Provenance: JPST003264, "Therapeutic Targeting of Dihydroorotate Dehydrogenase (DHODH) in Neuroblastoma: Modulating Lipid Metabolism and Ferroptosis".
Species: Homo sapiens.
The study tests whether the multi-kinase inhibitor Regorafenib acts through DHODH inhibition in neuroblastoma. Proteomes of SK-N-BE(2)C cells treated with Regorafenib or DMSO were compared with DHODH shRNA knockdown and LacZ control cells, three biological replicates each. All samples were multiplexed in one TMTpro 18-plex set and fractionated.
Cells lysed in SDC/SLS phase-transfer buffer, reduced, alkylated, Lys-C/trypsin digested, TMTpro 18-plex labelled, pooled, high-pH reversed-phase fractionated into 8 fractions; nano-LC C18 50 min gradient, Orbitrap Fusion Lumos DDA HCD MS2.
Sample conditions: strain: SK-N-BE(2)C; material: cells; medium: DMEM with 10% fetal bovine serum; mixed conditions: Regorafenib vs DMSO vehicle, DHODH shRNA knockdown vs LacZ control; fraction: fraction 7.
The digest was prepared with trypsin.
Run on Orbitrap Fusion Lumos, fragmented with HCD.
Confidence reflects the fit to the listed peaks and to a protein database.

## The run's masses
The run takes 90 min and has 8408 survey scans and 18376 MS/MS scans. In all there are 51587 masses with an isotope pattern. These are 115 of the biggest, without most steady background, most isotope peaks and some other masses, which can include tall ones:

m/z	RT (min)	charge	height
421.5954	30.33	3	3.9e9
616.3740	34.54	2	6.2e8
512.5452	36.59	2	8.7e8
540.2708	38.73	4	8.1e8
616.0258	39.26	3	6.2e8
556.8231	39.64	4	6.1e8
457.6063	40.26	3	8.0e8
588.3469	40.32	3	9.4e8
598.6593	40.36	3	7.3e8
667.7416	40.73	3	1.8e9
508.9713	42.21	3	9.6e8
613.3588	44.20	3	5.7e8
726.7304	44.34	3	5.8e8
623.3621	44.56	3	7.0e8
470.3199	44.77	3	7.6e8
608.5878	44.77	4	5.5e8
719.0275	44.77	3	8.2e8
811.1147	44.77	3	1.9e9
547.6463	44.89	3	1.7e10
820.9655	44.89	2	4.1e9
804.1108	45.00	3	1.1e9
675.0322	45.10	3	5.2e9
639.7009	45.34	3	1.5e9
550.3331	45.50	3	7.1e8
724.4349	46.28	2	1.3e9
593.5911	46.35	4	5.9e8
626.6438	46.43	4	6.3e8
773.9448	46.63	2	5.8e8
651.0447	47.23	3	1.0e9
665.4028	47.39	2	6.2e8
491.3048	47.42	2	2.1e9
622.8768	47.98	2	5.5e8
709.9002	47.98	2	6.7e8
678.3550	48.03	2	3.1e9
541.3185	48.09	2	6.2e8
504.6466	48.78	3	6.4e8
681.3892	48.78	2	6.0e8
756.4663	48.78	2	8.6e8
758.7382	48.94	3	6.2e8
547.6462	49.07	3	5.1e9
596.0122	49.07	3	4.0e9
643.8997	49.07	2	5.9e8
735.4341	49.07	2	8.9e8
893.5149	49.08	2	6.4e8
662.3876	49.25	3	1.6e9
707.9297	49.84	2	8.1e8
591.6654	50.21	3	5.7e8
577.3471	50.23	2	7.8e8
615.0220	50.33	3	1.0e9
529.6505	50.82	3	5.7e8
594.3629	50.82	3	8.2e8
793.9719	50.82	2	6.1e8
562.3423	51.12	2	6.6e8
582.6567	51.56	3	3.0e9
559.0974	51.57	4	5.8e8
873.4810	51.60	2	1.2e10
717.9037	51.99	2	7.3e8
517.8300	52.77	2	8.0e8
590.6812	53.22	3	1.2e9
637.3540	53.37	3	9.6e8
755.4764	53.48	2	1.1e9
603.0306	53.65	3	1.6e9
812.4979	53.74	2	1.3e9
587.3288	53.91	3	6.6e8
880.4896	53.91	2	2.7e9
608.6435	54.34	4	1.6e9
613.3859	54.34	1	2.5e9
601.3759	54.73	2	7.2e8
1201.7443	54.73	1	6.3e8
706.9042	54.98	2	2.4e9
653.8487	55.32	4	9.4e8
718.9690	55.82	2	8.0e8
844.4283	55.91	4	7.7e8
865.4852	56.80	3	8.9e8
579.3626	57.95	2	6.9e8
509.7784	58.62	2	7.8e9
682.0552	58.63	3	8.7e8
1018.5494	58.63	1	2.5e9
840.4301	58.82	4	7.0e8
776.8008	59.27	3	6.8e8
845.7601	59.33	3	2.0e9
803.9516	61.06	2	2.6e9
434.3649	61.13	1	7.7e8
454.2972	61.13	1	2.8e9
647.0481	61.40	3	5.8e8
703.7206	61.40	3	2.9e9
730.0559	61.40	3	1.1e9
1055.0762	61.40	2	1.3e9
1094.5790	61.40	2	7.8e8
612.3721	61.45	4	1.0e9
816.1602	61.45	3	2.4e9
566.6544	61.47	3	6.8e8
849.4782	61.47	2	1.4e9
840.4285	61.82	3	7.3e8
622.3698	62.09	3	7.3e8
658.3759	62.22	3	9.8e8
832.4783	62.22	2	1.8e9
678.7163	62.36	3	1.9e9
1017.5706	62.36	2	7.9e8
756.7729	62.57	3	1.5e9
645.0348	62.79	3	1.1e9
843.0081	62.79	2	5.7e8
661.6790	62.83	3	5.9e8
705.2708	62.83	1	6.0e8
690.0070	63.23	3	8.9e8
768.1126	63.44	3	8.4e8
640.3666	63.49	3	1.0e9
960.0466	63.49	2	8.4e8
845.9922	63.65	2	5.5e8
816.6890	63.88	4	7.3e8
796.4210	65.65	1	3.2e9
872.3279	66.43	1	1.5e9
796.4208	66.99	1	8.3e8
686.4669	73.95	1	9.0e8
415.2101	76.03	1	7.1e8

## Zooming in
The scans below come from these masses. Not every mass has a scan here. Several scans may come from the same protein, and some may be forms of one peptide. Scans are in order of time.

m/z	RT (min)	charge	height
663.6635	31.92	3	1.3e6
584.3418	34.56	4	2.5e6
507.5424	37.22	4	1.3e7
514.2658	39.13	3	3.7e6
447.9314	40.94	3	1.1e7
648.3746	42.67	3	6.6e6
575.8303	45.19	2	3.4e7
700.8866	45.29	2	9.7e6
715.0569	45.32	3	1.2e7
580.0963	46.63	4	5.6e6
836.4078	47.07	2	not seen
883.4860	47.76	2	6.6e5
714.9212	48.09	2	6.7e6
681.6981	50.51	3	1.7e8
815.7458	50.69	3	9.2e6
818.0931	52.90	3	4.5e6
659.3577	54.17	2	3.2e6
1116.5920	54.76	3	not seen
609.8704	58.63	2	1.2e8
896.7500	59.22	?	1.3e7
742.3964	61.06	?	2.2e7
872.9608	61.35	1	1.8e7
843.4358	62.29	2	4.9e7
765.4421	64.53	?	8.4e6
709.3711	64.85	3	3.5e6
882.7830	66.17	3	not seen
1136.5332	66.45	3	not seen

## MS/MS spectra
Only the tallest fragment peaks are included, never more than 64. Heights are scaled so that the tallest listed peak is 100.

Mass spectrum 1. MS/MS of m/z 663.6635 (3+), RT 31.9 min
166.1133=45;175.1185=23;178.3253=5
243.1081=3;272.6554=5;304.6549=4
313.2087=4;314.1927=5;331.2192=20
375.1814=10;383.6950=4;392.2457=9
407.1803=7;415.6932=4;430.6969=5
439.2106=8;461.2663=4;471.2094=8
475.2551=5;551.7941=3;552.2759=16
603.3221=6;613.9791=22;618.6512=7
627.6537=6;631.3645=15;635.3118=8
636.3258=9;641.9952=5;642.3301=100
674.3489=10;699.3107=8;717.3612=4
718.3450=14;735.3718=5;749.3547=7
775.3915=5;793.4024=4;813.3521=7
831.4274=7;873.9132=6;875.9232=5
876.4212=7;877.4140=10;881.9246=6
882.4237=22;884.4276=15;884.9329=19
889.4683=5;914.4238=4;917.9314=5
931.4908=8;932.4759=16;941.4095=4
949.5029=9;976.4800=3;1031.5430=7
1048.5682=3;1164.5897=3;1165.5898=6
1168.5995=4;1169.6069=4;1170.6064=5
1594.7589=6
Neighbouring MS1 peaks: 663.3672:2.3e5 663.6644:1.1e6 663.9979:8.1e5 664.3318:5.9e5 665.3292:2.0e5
Top candidate: (tmtpro)-SC(cam)M(ox)NQVTISTTDRR, 99%
Peak annotations:
- y2++, 166.1133
- y1+, 175.1185
- y2-H2O+, 313.2087
- y2-NH3+, 314.1927
- y2+, 331.2192
- b1+, 392.2457
- y8++, 475.2551
- b2+, 552.2759
- b3-CH4SO+, 635.3118
- precursor-CH4SO+++, 642.3301
- b3+, 699.3107
- y6-H2O+, 717.3612
- y6-NH3+, 718.3450
- y6+, 735.3718
- b4-CH4SO+, 749.3547
- b4+, 813.3521
- y7-NH3+, 831.4274
- b5-CH4SO+, 877.4140
- y8-H2O+, 931.4908
- y8-NH3+, 932.4759
- b5+, 941.4095
- y8+, 949.5029
- b6-CH4SO+, 976.4800
- y9-NH3+, 1031.5430
- y9+, 1048.5682
- b12-CH4SO+, 1594.7589

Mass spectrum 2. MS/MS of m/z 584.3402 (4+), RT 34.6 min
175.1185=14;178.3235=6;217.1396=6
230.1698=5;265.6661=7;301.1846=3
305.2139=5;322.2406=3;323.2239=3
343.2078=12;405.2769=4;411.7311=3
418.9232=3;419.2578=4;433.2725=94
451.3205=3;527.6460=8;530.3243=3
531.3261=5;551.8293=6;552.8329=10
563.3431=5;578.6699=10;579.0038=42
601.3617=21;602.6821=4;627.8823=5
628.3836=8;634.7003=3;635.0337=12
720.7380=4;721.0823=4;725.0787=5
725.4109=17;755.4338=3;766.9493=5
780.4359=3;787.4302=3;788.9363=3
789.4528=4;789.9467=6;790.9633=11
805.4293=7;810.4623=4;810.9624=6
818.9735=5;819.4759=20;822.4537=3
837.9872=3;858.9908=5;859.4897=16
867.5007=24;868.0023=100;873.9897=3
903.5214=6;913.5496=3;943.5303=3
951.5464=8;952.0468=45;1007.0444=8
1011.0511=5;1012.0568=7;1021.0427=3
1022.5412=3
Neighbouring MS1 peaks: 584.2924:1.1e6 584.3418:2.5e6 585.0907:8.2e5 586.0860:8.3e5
Top candidate: (tmtpro)-QPAPGPVEK(tmtpro)PPREPAR, 99%
Peak annotations:
- y1+, 175.1185
- tag ion, 305.2139
- y3+, 343.2078
- a1+, 405.2769
- y7++, 411.7311
- y8+++, 418.9232
- y8+++ isotope, 419.2578
- b1+, 433.2725
- b2+, 530.3243
- y13+++, 578.6699
- b3+, 601.3617
- y8++, 627.8823
- y15+++, 634.7003
- b5+, 755.4338
- y7-NH3+, 805.4293
- y12-NH3++, 810.4623
- y12-NH3++ isotope, 810.9624
- y12++, 818.9735
- y7+, 822.4537
- y13-NH3++, 858.9908
- y13++, 867.5007

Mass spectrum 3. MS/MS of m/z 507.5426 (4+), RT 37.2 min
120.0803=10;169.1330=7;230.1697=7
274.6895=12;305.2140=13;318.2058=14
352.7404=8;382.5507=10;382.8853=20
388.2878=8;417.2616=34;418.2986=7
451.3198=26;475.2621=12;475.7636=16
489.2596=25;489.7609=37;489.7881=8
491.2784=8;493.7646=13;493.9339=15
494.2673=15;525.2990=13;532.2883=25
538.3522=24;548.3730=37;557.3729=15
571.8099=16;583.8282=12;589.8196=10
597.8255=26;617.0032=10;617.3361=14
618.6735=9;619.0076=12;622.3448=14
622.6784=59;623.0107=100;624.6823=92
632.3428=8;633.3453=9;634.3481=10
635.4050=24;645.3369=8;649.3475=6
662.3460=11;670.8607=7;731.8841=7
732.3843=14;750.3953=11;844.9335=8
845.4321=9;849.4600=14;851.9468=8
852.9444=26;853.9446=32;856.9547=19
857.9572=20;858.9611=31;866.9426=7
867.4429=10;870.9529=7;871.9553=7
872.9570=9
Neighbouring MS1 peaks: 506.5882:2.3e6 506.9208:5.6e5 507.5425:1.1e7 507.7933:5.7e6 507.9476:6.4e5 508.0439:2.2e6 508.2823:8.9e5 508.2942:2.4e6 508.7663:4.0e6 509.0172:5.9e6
Top candidate: (tmtpro)-IRFQESEERPK(tmtpro), 99%
Peak annotations:
- imm(F), 120.0803
- y2++, 274.6895
- tag ion, 305.2140
- y3++, 352.7404
- y4++, 417.2616
- b1+, 418.2986
- y1+, 451.3198
- b5++, 489.7881
- b9+++, 493.9339
- b9+++ isotope, 494.2673
- y6++, 525.2990
- y2+, 548.3730
- b2-NH3+, 557.3729
- y7++, 589.8196
- b7++, 597.8255
- y8-NH3++, 645.3369
- b8++, 662.3460
- b9-NH3++, 731.8841

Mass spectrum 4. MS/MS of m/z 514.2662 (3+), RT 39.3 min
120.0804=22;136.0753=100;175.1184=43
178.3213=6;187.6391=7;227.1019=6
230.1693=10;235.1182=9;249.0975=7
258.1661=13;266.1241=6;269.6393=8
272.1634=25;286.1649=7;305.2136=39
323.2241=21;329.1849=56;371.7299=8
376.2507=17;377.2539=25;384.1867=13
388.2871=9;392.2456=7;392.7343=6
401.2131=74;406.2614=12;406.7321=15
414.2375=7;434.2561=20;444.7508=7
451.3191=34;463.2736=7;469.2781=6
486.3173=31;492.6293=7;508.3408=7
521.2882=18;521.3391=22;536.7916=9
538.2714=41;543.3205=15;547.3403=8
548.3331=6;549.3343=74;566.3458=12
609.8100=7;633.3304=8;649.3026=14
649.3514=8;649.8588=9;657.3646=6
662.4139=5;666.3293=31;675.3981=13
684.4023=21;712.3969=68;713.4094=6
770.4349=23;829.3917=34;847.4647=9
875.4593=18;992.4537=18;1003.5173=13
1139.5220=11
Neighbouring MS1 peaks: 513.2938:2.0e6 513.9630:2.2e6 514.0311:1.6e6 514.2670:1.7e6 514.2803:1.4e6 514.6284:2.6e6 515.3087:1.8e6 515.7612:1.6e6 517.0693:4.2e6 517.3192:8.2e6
Top candidate: (tmtpro)-PFYYQHPER, 99%
Peak annotations:
- imm(F), 120.0804
- imm(Y), 136.0753
- y1+, 175.1184
- internal-PE, 227.1019
- internal-HP, 235.1182
- internal-QH, 266.1241
- y4++, 269.6393
- tag ion, 305.2136
- y3-NH3+, 384.1867
- y3+, 401.2131
- a2+, 521.3391
- y4+, 538.2714
- b2+, 549.3343
- y5-NH3+, 649.3026
- y5+, 666.3293
- a3+, 684.4023
- b3+, 712.3969
- y6+, 829.3917
- a4+, 847.4647
- b4+, 875.4593
- y7+, 992.4537
- b5+, 1003.5173
- y8+, 1139.5220

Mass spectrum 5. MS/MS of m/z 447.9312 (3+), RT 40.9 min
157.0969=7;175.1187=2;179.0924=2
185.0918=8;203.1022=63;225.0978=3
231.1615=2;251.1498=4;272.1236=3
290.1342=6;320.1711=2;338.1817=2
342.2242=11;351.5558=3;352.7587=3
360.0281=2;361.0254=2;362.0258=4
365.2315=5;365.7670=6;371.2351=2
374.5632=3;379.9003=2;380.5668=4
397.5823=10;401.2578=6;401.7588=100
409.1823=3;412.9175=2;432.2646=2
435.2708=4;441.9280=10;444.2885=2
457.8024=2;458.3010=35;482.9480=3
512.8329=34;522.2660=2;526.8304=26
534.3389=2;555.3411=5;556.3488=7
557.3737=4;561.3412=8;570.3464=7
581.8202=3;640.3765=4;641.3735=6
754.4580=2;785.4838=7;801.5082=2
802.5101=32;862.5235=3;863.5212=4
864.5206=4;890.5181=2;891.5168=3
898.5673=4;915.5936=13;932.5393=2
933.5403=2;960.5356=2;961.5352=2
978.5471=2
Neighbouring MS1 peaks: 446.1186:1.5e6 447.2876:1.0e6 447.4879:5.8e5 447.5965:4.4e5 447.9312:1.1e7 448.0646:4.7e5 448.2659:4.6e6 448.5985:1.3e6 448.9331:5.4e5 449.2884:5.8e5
Top candidate: (tmtpro)-RLIDLHSPS, 99%
Peak annotations:
- y2-H2O+, 185.0918
- y2+, 203.1022
- internal-HS, 225.0978
- b1++, 231.1615
- internal-LH, 251.1498
- y3-H2O+, 272.1236
- y3+, 290.1342
- internal-LHS-H2O, 320.1711
- internal-LHS, 338.1817
- b4++, 401.7588
- y4-H2O+, 409.1823
- precursor-H2O+++, 441.9280
- b5++, 458.3010
- y5-H2O+, 522.2660
- b6++, 526.8304
- b2-NH3+, 557.3737
- b7-H2O++, 561.3412
- b7++, 570.3464
- b4-NH3+, 785.4838
- b4+, 802.5101
- b5-NH3+, 898.5673
- b5+, 915.5936

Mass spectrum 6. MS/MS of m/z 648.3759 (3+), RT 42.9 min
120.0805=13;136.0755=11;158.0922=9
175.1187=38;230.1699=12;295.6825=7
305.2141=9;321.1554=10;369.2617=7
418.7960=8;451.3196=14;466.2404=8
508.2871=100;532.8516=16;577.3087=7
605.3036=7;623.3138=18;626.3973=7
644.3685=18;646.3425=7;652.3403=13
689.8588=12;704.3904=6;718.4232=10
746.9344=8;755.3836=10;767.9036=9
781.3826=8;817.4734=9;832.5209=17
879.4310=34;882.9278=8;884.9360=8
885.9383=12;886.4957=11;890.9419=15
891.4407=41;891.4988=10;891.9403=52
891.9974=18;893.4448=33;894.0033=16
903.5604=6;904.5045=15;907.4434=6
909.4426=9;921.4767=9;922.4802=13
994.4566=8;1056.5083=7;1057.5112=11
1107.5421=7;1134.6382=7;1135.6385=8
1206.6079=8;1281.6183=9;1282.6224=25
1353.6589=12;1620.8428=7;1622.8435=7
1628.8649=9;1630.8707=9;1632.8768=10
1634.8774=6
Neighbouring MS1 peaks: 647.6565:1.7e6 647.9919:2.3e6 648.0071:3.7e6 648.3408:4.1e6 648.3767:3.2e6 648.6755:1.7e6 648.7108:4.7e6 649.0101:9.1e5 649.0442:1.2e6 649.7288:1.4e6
Top candidate: (tmtpro)-K(tmtpro)VIDQQN(deam)GLYR, 99%
Peak annotations:
- imm(Y), 136.0755
- y1-NH3+, 158.0922
- y1+, 175.1187
- tag ion, 305.2141
- y2-NH3+, 321.1554
- b1++, 369.2617
- b2++, 418.7960
- y4+, 508.2871
- b4++, 532.8516
- y5+, 623.3138
- b7++, 718.4232
- b8++, 746.9344
- y7+, 879.4310
- y8+, 994.4566
- y9+, 1107.5421
- y10+, 1206.6079

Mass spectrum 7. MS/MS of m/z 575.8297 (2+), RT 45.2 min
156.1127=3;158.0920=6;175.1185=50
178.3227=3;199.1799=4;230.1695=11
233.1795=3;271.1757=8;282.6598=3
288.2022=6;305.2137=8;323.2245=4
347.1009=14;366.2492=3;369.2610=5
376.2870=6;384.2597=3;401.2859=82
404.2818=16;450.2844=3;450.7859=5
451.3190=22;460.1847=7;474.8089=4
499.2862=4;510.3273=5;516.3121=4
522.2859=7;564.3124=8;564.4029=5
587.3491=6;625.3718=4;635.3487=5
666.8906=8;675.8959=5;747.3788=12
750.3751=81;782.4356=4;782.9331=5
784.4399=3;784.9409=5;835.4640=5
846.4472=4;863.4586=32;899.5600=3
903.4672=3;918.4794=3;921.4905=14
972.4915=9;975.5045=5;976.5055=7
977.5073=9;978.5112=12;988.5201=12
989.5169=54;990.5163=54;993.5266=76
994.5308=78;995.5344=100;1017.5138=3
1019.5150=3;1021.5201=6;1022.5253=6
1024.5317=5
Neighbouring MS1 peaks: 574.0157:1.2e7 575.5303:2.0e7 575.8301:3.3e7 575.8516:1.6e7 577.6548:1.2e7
Top candidate: (tmtpro)-VC(cam)ADLIR, 99%
Peak annotations:
- y1-NH3+, 158.0920
- y1+, 175.1185
- y2-NH3+, 271.1757
- y2+, 288.2022
- tag ion, 305.2137
- internal-C(cam)AD, 347.1009
- a1+, 376.2870
- y3-NH3+, 384.2597
- y3+, 401.2859
- b1+, 404.2818
- internal-C(cam)ADL, 460.1847
- y4-NH3+, 499.2862
- y4+, 516.3121
- b2+, 564.3124
- y5+, 587.3491
- b3+, 635.3487
- y6+, 747.3788
- b4+, 750.3751
- a5+, 835.4640
- b5+, 863.4586

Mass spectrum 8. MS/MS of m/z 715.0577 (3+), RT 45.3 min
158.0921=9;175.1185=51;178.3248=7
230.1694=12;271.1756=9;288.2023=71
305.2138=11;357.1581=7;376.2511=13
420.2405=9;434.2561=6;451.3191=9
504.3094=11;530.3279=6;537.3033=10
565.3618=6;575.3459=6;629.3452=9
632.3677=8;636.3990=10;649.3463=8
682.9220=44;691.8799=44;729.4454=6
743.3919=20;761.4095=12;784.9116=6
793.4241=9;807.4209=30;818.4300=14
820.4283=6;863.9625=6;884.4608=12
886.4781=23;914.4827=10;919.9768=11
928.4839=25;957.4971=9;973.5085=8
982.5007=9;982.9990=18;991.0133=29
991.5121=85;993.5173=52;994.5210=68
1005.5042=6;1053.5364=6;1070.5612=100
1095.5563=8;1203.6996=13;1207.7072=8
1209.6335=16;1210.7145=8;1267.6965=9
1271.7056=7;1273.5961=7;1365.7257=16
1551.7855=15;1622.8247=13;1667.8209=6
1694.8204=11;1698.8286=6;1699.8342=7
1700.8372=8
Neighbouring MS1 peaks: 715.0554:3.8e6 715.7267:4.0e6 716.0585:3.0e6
Top candidate: (tmtpro)-AQAGEGVRPSPMQLELR, 99%
Peak annotations:
- y1-NH3+, 158.0921
- y1+, 175.1185
- y2-NH3+, 271.1756
- y2+, 288.2023
- tag ion, 305.2138
- internal-PMQ, 357.1581
- b1+, 376.2511
- b2+, 504.3094
- y4+, 530.3279
- b8++, 537.3033
- b3+, 575.3459
- b10++, 629.3452
- b4+, 632.3677
- y12++, 691.8799
- b12++, 743.3919
- b5+, 761.4095
- y14++, 784.9116
- b13++, 807.4209
- b6+, 818.4300
- y15++, 820.4283
- b14++, 863.9625
- y16++, 884.4608
- y7+, 886.4781
- b15-NH3++, 919.9768
- b15++, 928.4839
- y8+, 973.5085
- y9-NH3+, 1053.5364
- y9+, 1070.5612
- y10-NH3+, 1209.6335
- y12-NH3+, 1365.7257
- y14-NH3+, 1551.7855
- y15-NH3+, 1622.8247

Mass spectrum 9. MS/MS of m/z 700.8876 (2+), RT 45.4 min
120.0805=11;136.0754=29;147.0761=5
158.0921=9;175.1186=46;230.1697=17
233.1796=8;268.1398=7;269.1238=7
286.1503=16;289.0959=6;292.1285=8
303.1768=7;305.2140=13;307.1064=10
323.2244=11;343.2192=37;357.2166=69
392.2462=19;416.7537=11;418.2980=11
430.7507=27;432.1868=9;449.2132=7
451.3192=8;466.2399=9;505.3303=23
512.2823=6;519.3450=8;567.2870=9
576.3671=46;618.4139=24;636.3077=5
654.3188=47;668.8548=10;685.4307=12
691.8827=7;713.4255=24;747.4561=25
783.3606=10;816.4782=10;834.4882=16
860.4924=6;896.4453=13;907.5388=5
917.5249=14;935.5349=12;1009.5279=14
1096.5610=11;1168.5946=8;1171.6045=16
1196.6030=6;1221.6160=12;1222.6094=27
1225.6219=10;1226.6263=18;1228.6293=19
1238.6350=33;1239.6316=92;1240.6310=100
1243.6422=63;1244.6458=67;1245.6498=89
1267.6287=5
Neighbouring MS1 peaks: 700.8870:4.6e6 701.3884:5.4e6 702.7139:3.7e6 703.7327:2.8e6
Top candidate: (tmtpro)-SLLESTYQR, 99%
Peak annotations:
- imm(Y), 136.0754
- y1-NH3+, 158.0921
- y1+, 175.1186
- y2-NH3+, 286.1503
- y2+, 303.1768
- tag ion, 305.2140
- b1+, 392.2462
- y3-NH3+, 449.2132
- y3+, 466.2399
- b2+, 505.3303
- y4+, 567.2870
- b3+, 618.4139
- y5-H2O+, 636.3077
- y5+, 654.3188
- precursor-H2O++, 691.8827
- b4+, 747.4561
- y6+, 783.3606
- b5-H2O+, 816.4782
- b5+, 834.4882
- y7+, 896.4453
- a6+, 907.5388
- b6-H2O+, 917.5249
- b6+, 935.5349
- y8+, 1009.5279

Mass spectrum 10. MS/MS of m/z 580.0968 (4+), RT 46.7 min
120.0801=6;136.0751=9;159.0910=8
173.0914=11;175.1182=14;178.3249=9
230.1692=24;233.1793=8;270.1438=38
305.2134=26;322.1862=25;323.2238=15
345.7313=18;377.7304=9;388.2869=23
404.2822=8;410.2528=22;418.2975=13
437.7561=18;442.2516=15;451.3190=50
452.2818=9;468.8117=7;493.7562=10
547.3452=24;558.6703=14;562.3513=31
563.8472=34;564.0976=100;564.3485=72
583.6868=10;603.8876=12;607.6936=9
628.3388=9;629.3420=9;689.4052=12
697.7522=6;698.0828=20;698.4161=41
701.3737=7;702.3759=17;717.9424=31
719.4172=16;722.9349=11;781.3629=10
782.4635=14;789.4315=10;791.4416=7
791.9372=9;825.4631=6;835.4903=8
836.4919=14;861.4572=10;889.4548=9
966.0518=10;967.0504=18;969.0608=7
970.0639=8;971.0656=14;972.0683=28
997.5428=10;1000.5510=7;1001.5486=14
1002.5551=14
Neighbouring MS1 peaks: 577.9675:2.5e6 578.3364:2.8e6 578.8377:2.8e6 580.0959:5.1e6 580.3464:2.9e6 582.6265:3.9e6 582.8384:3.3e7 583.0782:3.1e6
Top candidate: (tmtpro)-LK(tmtpro)QDILDEM(ox)RK(tmtpro), 99%
Peak annotations:
- tag ion, 305.2134
- y3-CH4SO++, 345.7313
- y3++, 377.7304
- y4-CH4SO++, 410.2528
- b1+, 418.2975
- y4++, 442.2516
- y1+, 451.3190
- b4++, 547.3452
- precursor-CH4SO++++, 564.0976
- precursor-CH4SO++++ isotope, 564.3485
- b5++, 603.8876
- b7++, 717.9424
- b8++, 782.4635

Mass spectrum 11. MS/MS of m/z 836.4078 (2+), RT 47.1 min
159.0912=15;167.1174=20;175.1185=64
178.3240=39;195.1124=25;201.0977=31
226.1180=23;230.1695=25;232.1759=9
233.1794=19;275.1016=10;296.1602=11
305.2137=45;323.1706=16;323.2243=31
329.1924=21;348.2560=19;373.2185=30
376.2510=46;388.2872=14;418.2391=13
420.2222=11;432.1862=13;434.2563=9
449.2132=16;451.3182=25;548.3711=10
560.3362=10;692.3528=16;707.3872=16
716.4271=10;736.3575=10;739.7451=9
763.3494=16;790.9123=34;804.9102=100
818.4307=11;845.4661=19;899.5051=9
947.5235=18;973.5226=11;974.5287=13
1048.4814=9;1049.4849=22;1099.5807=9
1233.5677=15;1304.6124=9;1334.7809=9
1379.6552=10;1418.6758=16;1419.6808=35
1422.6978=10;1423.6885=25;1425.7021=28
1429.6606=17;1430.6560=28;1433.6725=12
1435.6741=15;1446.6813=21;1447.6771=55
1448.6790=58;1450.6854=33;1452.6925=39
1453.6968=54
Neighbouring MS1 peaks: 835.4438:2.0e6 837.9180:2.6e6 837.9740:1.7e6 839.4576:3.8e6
Top candidate: no confident match

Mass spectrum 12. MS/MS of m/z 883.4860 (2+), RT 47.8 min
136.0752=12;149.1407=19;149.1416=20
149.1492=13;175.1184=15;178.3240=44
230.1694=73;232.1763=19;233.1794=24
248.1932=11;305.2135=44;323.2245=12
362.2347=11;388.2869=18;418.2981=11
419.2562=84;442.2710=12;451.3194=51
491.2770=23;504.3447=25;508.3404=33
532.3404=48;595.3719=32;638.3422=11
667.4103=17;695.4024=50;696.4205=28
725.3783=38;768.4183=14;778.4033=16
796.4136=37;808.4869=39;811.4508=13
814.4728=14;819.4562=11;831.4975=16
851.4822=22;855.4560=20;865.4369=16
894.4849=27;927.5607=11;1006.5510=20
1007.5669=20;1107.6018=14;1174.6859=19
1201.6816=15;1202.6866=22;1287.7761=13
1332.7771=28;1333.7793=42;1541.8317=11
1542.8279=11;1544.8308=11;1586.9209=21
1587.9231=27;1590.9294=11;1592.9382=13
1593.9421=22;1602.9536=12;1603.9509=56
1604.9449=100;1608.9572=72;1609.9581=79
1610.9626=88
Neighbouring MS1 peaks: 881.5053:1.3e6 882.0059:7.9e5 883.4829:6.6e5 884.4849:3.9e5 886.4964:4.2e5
Top candidate: (tmtpro)-NIYLM(ox)DTSGK(tmtpro), 99%
Peak annotations:
- imm(Y), 136.0752
- tag ion, 305.2135
- b1+, 419.2562
- y1+, 451.3194
- a2+, 504.3447
- y2+, 508.3404
- b2+, 532.3404
- y3+, 595.3719
- a3+, 667.4103
- b3+, 695.4024
- y4+, 696.4205
- b4+, 808.4869
- y5+, 811.4508
- precursor-CH4SO++, 851.4822
- y6-CH4SO+, 894.4849
- b6-CH4SO+, 1006.5510
- y7-CH4SO+, 1007.5669
- b7-CH4SO+, 1107.6018

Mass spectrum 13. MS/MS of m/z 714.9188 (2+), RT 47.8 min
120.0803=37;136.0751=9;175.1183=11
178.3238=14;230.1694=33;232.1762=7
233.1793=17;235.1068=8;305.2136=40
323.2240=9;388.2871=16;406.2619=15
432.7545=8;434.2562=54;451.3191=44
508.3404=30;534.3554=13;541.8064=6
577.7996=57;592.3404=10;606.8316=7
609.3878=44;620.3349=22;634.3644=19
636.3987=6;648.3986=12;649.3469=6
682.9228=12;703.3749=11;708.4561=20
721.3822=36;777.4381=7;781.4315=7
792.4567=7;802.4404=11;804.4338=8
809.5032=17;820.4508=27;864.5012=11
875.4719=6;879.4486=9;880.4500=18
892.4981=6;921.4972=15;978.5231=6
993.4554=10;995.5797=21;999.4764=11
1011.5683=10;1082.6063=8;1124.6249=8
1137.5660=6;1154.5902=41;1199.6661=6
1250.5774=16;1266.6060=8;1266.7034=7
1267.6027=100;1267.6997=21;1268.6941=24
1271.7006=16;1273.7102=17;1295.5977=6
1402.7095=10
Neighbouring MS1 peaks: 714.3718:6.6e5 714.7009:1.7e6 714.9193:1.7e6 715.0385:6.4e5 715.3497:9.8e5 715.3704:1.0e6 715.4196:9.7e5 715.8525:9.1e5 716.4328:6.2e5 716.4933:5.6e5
Top candidate: (tmtpro)-EWTVTGK(tmtpro), 99%
Peak annotations:
- tag ion, 305.2136
- a1+, 406.2619
- b1+, 434.2562
- y1+, 451.3191
- y2+, 508.3404
- a2+, 592.3404
- y3+, 609.3878
- b2+, 620.3349
- b3-H2O+, 703.3749
- y4+, 708.4561
- b3+, 721.3822
- a4+, 792.4567
- b4-H2O+, 802.4404
- y5+, 809.5032
- b4+, 820.4508
- b5+, 921.4972
- b6+, 978.5231
- y6+, 995.5797

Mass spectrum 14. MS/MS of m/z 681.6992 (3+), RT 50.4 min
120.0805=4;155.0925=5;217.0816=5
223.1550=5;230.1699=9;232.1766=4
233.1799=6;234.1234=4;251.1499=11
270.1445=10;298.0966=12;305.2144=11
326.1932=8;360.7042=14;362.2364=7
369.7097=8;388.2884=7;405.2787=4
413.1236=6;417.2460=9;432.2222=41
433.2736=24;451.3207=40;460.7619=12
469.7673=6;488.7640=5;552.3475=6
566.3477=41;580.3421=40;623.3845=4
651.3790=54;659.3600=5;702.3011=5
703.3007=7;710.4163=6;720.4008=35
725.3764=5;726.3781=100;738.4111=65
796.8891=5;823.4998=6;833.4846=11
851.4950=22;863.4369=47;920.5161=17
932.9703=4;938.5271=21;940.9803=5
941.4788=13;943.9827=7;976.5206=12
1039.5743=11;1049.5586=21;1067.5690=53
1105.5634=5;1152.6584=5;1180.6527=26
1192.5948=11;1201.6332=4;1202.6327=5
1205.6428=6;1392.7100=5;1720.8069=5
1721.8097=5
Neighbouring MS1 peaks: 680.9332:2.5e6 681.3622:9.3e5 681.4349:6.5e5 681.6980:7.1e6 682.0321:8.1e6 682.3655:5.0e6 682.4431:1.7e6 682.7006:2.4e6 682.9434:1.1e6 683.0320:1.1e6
Top candidate: (tmtpro)-GAFASLSELHC(cam)DK(tmtpro), 99%
Peak annotations:
- imm(F), 120.0805
- internal-SE, 217.0816
- internal-LH-CO, 223.1550
- internal-LH, 251.1499
- internal-HC(cam), 298.0966
- tag ion, 305.2144
- b1+, 362.2364
- a2+, 405.2787
- internal-HC(cam)D, 413.1236
- y4++, 432.2222
- b2+, 433.2736
- y1+, 451.3207
- y5++, 488.7640
- a3+, 552.3475
- y2+, 566.3477
- b3+, 580.3421
- a4+, 623.3845
- b4+, 651.3790
- b10++, 659.3600
- a5+, 710.4163
- b5-H2O+, 720.4008
- y3+, 726.3781
- b5+, 738.4111
- b12++, 796.8891
- a6+, 823.4998
- b6-H2O+, 833.4846
- b6+, 851.4950
- y4+, 863.4369
- b7-H2O+, 920.5161
- b7+, 938.5271
- y5+, 976.5206
- a8+, 1039.5743
- b8-H2O+, 1049.5586
- b8+, 1067.5690
- y6+, 1105.5634
- a9+, 1152.6584
- b9+, 1180.6527
- y7+, 1192.5948
- y9+, 1392.7100

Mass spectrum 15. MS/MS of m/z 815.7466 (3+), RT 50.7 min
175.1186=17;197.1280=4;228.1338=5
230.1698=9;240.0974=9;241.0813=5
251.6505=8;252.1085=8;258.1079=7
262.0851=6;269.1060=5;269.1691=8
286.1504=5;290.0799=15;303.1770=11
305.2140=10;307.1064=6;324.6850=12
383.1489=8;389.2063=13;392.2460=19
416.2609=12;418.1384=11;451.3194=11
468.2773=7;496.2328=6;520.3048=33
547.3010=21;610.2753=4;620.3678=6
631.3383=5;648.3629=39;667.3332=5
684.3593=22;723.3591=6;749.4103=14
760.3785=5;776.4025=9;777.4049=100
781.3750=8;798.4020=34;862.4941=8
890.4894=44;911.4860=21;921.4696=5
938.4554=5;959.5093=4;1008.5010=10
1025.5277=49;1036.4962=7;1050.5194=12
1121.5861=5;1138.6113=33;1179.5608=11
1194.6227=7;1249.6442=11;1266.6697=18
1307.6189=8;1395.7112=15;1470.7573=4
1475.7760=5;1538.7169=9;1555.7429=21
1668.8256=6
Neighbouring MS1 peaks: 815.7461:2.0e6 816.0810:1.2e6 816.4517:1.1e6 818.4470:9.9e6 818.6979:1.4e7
Top candidate: (tmtpro)-SQQEIC(cam)EQLNINHMIQR, 99%
Peak annotations:
- y1+, 175.1186
- internal-LN, 228.1338
- internal-QE-H2O, 240.0974
- internal-NH, 252.1085
- internal-QE, 258.1079
- internal-C(cam)E-CO, 262.0851
- internal-HM, 269.1060
- y2-NH3+, 286.1504
- internal-C(cam)E, 290.0799
- y2+, 303.1770
- tag ion, 305.2140
- internal-NHM, 383.1489
- b1+, 392.2460
- y3+, 416.2609
- internal-C(cam)EQ, 418.1384
- internal-INHM, 496.2328
- b2+, 520.3048
- y4+, 547.3010
- a3+, 620.3678
- b3-NH3+, 631.3383
- b3+, 648.3629
- y5-NH3+, 667.3332
- y5+, 684.3593
- a4+, 749.4103
- b4-NH3+, 760.3785
- b4+, 777.4049
- y6-NH3+, 781.3750
- y6+, 798.4020
- a5+, 862.4941
- b5+, 890.4894
- y7+, 911.4860
- y8-NH3+, 1008.5010
- y8+, 1025.5277
- b6+, 1050.5194
- y9-NH3+, 1121.5861
- y9+, 1138.6113
- b7+, 1179.5608
- y10-NH3+, 1249.6442
- y10+, 1266.6697
- b8+, 1307.6189
- y11+, 1395.7112
- y12-NH3+, 1538.7169
- y12+, 1555.7429
- y13+, 1668.8256

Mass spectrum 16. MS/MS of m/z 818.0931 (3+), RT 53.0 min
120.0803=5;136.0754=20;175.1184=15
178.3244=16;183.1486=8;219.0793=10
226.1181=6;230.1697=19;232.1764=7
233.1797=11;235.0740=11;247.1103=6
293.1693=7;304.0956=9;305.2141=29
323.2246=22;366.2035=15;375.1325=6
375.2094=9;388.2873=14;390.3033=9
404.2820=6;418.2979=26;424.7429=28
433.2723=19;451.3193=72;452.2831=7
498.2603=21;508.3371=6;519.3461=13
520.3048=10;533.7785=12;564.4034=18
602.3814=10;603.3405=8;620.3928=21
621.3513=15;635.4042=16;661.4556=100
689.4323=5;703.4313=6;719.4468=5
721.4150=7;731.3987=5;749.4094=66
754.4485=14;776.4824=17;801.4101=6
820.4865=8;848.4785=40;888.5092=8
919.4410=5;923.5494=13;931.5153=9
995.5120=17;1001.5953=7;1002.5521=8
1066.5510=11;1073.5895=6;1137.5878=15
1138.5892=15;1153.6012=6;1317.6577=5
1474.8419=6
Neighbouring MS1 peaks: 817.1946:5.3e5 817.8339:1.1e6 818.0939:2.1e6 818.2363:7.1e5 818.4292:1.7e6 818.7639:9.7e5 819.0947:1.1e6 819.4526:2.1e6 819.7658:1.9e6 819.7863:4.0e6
Top candidate: (tmtpro)-QSTQVM(ox)AASM(ox)SAFDPLK(tmtpro), 99%
Peak annotations:
- imm(F), 120.0803
- internal-M(ox)A, 219.0793
- internal-SM(ox), 235.0740
- internal-VM(ox), 247.1103
- tag ion, 305.2141
- b1+, 433.2723
- y1+, 451.3193
- b2+, 520.3048
- y2+, 564.4034
- b3-H2O+, 603.3405
- b3+, 621.3513
- y3+, 661.4556
- a4+, 721.4150
- b4-H2O+, 731.3987
- b4+, 749.4094
- y4+, 776.4824
- a5+, 820.4865
- b5+, 848.4785
- y5+, 923.5494
- b6-CH4SO+, 931.5153
- b6+, 995.5120
- b7-CH4SO+, 1002.5521
- b7+, 1066.5510
- b8-CH4SO+, 1073.5895
- b8+, 1137.5878
- b8+ isotope, 1138.5892

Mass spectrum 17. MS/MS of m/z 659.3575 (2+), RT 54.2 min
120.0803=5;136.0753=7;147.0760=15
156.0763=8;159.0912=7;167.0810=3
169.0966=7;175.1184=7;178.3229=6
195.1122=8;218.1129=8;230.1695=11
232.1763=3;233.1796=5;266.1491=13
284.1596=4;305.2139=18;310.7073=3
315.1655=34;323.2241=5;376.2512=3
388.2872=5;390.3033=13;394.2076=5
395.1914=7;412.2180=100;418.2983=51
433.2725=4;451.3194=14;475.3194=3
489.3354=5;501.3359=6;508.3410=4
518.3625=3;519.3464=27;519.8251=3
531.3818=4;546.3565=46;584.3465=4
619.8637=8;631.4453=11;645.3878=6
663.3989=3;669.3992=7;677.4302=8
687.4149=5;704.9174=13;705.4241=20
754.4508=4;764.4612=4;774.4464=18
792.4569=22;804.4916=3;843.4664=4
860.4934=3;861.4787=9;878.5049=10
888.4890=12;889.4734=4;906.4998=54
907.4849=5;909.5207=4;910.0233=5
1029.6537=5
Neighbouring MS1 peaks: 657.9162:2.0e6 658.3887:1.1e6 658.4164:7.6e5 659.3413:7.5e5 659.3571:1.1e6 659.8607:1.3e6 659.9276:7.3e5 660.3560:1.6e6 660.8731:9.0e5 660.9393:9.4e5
Top candidate: (tmtpro)-ITWSNPPAQ, 99%
Peak annotations:
- y1+, 147.0760
- imm(W), 159.0912
- internal-PA, 169.0966
- internal-PP, 195.1122
- y2+, 218.1129
- internal-PPA, 266.1491
- tag ion, 305.2139
- y3+, 315.1655
- a1+, 390.3033
- y4-H2O+, 394.2076
- y4-NH3+, 395.1914
- y4+, 412.2180
- b1+, 418.2983
- b2-H2O+, 501.3359
- b2+, 519.3464
- a3+, 677.4302
- b3-H2O+, 687.4149
- b3+, 705.4241
- a4+, 764.4612
- b4-H2O+, 774.4464
- b4+, 792.4569
- a5+, 878.5049
- b5-H2O+, 888.4890
- b5-NH3+, 889.4734
- b5+, 906.4998

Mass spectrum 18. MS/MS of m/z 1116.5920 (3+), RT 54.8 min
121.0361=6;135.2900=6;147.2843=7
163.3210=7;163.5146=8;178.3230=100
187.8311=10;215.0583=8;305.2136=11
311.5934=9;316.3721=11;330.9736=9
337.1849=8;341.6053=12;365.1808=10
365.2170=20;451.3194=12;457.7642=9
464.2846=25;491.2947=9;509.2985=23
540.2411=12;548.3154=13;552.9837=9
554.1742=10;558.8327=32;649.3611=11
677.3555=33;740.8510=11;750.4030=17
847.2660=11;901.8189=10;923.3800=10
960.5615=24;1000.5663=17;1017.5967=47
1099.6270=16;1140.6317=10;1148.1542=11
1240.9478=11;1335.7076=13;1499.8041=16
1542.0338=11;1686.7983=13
Top candidate: (tmtpro)-WGEPPVAVPAPQQADGNPDVPPPRPLQGR isolated at M+1, 90%
Peak annotations:
- tag ion, 305.2136
- internal-PPVA, 365.2170
- internal-PPVAV, 464.2846
- b1+, 491.2947
- y9++, 509.2985
- internal-PQQAD, 540.2411
- b2+, 548.3154
- y10++, 558.8327
- a3+, 649.3611
- b3+, 677.3555
- y14++, 750.4030
- y9-NH3+, 1000.5663
- y9+, 1017.5967
- y10-NH3+, 1099.6270
- b8+, 1140.6317
- y26++, 1335.7076
- y14+, 1499.8041

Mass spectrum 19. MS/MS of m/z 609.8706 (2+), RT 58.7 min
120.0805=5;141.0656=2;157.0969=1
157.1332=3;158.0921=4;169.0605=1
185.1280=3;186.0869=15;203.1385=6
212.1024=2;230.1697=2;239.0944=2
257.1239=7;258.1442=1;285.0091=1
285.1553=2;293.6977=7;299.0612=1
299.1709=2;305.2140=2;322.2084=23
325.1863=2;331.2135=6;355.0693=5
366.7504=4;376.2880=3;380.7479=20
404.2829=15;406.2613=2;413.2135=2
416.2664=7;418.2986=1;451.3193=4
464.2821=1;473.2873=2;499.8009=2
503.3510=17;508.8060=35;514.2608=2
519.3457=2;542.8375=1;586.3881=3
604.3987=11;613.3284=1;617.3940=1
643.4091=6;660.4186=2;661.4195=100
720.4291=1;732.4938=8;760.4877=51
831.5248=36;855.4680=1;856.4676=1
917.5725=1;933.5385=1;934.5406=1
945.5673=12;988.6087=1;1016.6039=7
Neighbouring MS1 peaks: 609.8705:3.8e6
Top candidate: (tmtpro)-VVTGVANALA, 99%
Peak annotations:
- internal-GV, 157.0969
- internal-AN-CO, 158.0921
- y2-H2O+, 185.1280
- internal-AN, 186.0869
- y2+, 203.1385
- internal-ANA, 257.1239
- internal-VTG, 258.1442
- internal-VAN, 285.1553
- internal-NAL, 299.1709
- tag ion, 305.2140
- a1+, 376.2880
- b1+, 404.2829
- b2+, 503.3510
- b3-H2O+, 586.3881
- b3+, 604.3987
- b4-H2O+, 643.4091
- b4+, 661.4195
- a5+, 732.4938
- b5+, 760.4877
- b6+, 831.5248
- a7+, 917.5725
- b7+, 945.5673
- a8+, 988.6087
- b8+, 1016.6039

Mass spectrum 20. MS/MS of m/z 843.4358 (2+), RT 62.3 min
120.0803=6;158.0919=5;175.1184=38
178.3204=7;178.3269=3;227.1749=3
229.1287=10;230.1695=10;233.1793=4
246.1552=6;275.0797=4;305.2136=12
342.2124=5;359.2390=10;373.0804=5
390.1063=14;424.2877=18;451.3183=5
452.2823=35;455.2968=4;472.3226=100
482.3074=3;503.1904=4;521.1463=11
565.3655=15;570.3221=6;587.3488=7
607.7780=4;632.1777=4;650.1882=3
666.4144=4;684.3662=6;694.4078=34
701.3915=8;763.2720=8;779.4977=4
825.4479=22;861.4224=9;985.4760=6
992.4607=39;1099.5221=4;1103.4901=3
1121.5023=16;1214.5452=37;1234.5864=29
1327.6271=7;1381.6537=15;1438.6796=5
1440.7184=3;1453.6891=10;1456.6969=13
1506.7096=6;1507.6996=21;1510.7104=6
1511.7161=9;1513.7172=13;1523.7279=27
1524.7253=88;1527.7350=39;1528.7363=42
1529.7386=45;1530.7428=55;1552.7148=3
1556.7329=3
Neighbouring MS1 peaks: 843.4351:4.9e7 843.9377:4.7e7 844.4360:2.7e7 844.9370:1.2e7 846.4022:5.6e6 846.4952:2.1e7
Top candidate: (tmtpro)-FLEMC(cam)NDLLAR, 99%
Peak annotations:
- imm(F), 120.0803
- y1-NH3+, 158.0919
- y1+, 175.1184
- internal-LL, 227.1749
- y2-NH3+, 229.1287
- y2+, 246.1552
- internal-C(cam)N, 275.0797
- tag ion, 305.2136
- y3-NH3+, 342.2124
- y3+, 359.2390
- internal-C(cam)ND, 390.1063
- a1+, 424.2877
- b1+, 452.2823
- y4-NH3+, 455.2968
- y4+, 472.3226
- internal-C(cam)NDL, 503.1904
- internal-MC(cam)ND, 521.1463
- b2+, 565.3655
- y5-NH3+, 570.3221
- y5+, 587.3488
- a3+, 666.4144
- y6-NH3+, 684.3662
- b3+, 694.4078
- y6+, 701.3915
- b4+, 825.4479
- y7+, 861.4224
- b5+, 985.4760
- y8+, 992.4607
- b6+, 1099.5221
- y9-H2O+, 1103.4901
- y9+, 1121.5023
- b7+, 1214.5452
- y10+, 1234.5864
- b8+, 1327.6271
- b9+, 1440.7184

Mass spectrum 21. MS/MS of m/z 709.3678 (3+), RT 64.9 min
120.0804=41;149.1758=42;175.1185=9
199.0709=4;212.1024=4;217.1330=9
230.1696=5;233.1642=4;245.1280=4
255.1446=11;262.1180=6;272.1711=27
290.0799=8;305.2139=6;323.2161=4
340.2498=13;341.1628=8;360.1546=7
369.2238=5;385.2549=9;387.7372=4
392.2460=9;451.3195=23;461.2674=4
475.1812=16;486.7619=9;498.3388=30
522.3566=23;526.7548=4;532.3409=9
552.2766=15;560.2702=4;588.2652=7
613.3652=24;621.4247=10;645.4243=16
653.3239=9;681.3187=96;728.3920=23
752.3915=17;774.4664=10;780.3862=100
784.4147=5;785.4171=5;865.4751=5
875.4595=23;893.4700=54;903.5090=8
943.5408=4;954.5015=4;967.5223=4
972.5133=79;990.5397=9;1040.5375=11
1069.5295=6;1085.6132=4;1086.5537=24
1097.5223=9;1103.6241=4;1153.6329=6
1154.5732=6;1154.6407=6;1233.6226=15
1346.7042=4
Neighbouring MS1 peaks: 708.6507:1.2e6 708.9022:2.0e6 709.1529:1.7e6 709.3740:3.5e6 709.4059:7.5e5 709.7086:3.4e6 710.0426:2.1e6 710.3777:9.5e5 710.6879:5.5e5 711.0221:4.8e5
Top candidate: (tmtpro)-SC(cam)EVLFNPFDDIIPR, 99%
Peak annotations:
- imm(F), 120.0804
- y1+, 175.1185
- internal-NP, 212.1024
- internal-PF-CO, 217.1330
- internal-PF, 245.1280
- y2-NH3+, 255.1446
- internal-FN, 262.1180
- y2+, 272.1711
- internal-C(cam)E, 290.0799
- tag ion, 305.2139
- internal-PFD, 360.1546
- y3+, 385.2549
- b1+, 392.2460
- internal-PFDD, 475.1812
- y8++, 486.7619
- y4+, 498.3388
- b2+, 552.2766
- internal-PFDDI, 588.2652
- y5+, 613.3652
- a3+, 653.3239
- b3+, 681.3187
- y6+, 728.3920
- a4+, 752.3915
- b4+, 780.3862
- a5+, 865.4751
- y7+, 875.4595
- b5+, 893.4700
- y8-H2O+, 954.5015
- y8+, 972.5133
- b6+, 1040.5375
- y9-NH3+, 1069.5295
- y9+, 1086.5537
- b7+, 1154.5732
- y10+, 1233.6226
- y11+, 1346.7042

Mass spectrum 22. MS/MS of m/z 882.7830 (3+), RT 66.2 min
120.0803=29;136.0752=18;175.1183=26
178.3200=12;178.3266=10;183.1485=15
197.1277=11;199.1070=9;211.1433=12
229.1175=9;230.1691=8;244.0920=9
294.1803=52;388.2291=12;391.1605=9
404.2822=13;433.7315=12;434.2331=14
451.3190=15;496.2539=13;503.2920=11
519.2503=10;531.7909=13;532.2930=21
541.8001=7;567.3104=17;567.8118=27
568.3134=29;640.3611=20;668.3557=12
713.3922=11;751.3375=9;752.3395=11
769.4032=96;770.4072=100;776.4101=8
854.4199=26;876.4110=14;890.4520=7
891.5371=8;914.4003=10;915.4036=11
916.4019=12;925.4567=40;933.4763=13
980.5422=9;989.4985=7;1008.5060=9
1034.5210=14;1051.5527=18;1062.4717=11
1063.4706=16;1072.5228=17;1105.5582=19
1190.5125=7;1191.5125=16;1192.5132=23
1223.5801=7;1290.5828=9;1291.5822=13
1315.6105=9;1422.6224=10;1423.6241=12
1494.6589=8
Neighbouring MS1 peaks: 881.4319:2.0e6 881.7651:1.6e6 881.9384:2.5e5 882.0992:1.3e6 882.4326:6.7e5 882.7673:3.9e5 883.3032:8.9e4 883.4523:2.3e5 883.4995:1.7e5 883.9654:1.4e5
Top candidate: (tmtpro)-SFEADAFQDLLATYGPLDNVR, 99%
Peak annotations:
- imm(F), 120.0803
- imm(Y), 136.0752
- y1+, 175.1183
- y3+, 388.2291
- internal-FQD, 391.1605
- a3+, 640.3611
- b3+, 668.3557
- y6+, 713.3922
- y7+, 770.4072
- b5+, 854.4199
- b6+, 925.4567
- y8+, 933.4763
- y9+, 1034.5210
- b7+, 1072.5228
- y10+, 1105.5582
- b9+, 1315.6105

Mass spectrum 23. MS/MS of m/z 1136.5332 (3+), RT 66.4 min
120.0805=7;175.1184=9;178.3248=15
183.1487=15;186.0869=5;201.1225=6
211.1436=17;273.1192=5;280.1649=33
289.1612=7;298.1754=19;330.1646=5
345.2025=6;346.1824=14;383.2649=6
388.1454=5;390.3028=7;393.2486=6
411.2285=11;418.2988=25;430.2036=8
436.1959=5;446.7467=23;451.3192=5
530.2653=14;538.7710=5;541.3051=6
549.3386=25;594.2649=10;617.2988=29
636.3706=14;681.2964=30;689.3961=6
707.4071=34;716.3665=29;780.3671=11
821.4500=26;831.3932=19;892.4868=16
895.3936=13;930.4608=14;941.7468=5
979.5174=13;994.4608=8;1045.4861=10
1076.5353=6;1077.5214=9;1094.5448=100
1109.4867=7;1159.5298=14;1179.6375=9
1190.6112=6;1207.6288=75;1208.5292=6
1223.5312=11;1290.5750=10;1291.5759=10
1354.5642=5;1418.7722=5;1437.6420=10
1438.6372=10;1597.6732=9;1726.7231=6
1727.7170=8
Top candidate: (tmtpro)-LMSANASDLPLSIEC(cam)FMNDVDVSGTM(ox)NR, 99%
Peak annotations:
- imm(F), 120.0805
- y1+, 175.1184
- internal-LP-CO, 183.1487
- internal-AN, 186.0869
- internal-LS, 201.1225
- internal-LP, 211.1436
- internal-SAN, 273.1192
- internal-PLS-H2O, 280.1649
- y2+, 289.1612
- internal-PLS, 298.1754
- internal-SIE, 330.1646
- internal-NASD, 388.1454
- a1+, 390.3028
- b1+, 418.2988
- y3+, 436.1959
- y5-CH4SO+, 530.2653
- b2+, 549.3386
- y5+, 594.2649
- y6-CH4SO+, 617.2988
- b3+, 636.3706
- y6+, 681.2964
- b4-H2O+, 689.3961
- b4+, 707.4071
- y7-CH4SO+, 716.3665
- y7+, 780.3671
- b5+, 821.4500
- y8-CH4SO+, 831.3932
- b6+, 892.4868
- y8+, 895.3936
- y9-CH4SO+, 930.4608
- b7+, 979.5174
- y9+, 994.4608
- y10-CH4SO+, 1045.4861
- b8-H2O+, 1076.5353
- b8-NH3+, 1077.5214
- b8+, 1094.5448
- y10+, 1109.4867
- y11-CH4SO+, 1159.5298
- a9+, 1179.6375
- b9-NH3+, 1190.6112
- b9+, 1207.6288
- y11+, 1223.5312
- y12-CH4SO+, 1290.5750
- y12-CH4SO+ isotope, 1291.5759
- y12+, 1354.5642
- y13-CH4SO+, 1437.6420
- y13-CH4SO+ isotope, 1438.6372
- y14-CH4SO+, 1597.6732
- y15-CH4SO+, 1726.7231
- y15-CH4SO+ isotope, 1727.7170

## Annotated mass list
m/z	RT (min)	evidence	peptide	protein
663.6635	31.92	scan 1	(tmtpro)-SC(cam)M(ox)NQVTISTTDRR	CHEK1
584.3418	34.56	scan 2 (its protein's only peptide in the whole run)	(tmtpro)-QPAPGPVEK(tmtpro)PPREPAR	TERF2 (rests on one peptide)
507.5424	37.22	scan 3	(tmtpro)-IRFQESEERPK(tmtpro)	HSPA4
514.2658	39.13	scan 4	(tmtpro)-PFYYQHPER	LAMB1
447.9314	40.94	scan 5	(tmtpro)-RLIDLHSPS	RPS20
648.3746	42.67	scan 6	(tmtpro)-K(tmtpro)VIDQQN(deam)GLYR	RPA1
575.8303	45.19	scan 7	(tmtpro)-VC(cam)ADLIR	RPS20
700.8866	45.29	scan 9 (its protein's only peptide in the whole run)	(tmtpro)-SLLESTYQR	SIN3A (rests on one peptide)
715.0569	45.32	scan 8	(tmtpro)-AQAGEGVRPSPMQLELR	PDXK
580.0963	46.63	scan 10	(tmtpro)-LK(tmtpro)QDILDEM(ox)RK(tmtpro)	ENAH
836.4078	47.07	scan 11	not assigned	-
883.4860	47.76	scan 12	(tmtpro)-NIYLM(ox)DTSGK(tmtpro)	RPA1
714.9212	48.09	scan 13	(tmtpro)-EWTVTGK(tmtpro)	SPATS2
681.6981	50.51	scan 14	(tmtpro)-GAFASLSELHC(cam)DK(tmtpro)	Hemoglobin fetal subunit beta (P02081) of Bos taurus (or a close relative), a contaminant
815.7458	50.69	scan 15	(tmtpro)-SQQEIC(cam)EQLNINHMIQR	UBE4A
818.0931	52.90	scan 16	(tmtpro)-QSTQVM(ox)AASM(ox)SAFDPLK(tmtpro)	TFG
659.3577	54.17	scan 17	(tmtpro)-ITWSNPPAQ	GOT1
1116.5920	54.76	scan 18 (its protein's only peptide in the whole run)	(tmtpro)-WGEPPVAVPAPQQADGNPDVPPPRPLQGR isolated at M+1	CHD3 (rests on one peptide)
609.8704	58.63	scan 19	(tmtpro)-VVTGVANALA	Hemoglobin fetal subunit beta (P02081) of Bos taurus (or a close relative), a contaminant
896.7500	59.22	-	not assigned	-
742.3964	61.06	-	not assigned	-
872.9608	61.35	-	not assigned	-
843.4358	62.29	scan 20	(tmtpro)-FLEMC(cam)NDLLAR	HSPA4
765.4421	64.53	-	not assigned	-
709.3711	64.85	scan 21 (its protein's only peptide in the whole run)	(tmtpro)-SC(cam)EVLFNPFDDIIPR	CWC27 (rests on one peptide)
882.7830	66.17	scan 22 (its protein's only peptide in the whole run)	(tmtpro)-SFEADAFQDLLATYGPLDNVR	AMDHD2 (rests on one peptide)
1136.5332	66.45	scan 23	(tmtpro)-LMSANASDLPLSIEC(cam)FMNDVDVSGTM(ox)NR	HSPA4

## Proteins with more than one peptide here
- Scans 3, 20 and 23: 3 peptides of Heat shock 70 kDa protein 4 (HSPA4, P34932). These scans cover residues 276-303, 306-316 and 687-697 of its 840 residues.
- Scans 5 and 7: 2 peptides of Small ribosomal subunit protein uS10 (RPS20, P60866). These scans cover residues 35-41 and 87-95 of its 119 residues.
- Scans 6 and 12: 2 peptides of Replication protein A 70 kDa DNA-binding subunit (RPA1, P27694). These scans cover residues 345-354 and 489-499 of its 616 residues.
- Scans 14 and 19: 2 peptides of Hemoglobin fetal subunit beta (P02081, Bos taurus), a common contaminant. These scans cover residues 82-94 and 132-141 of its 145 residues.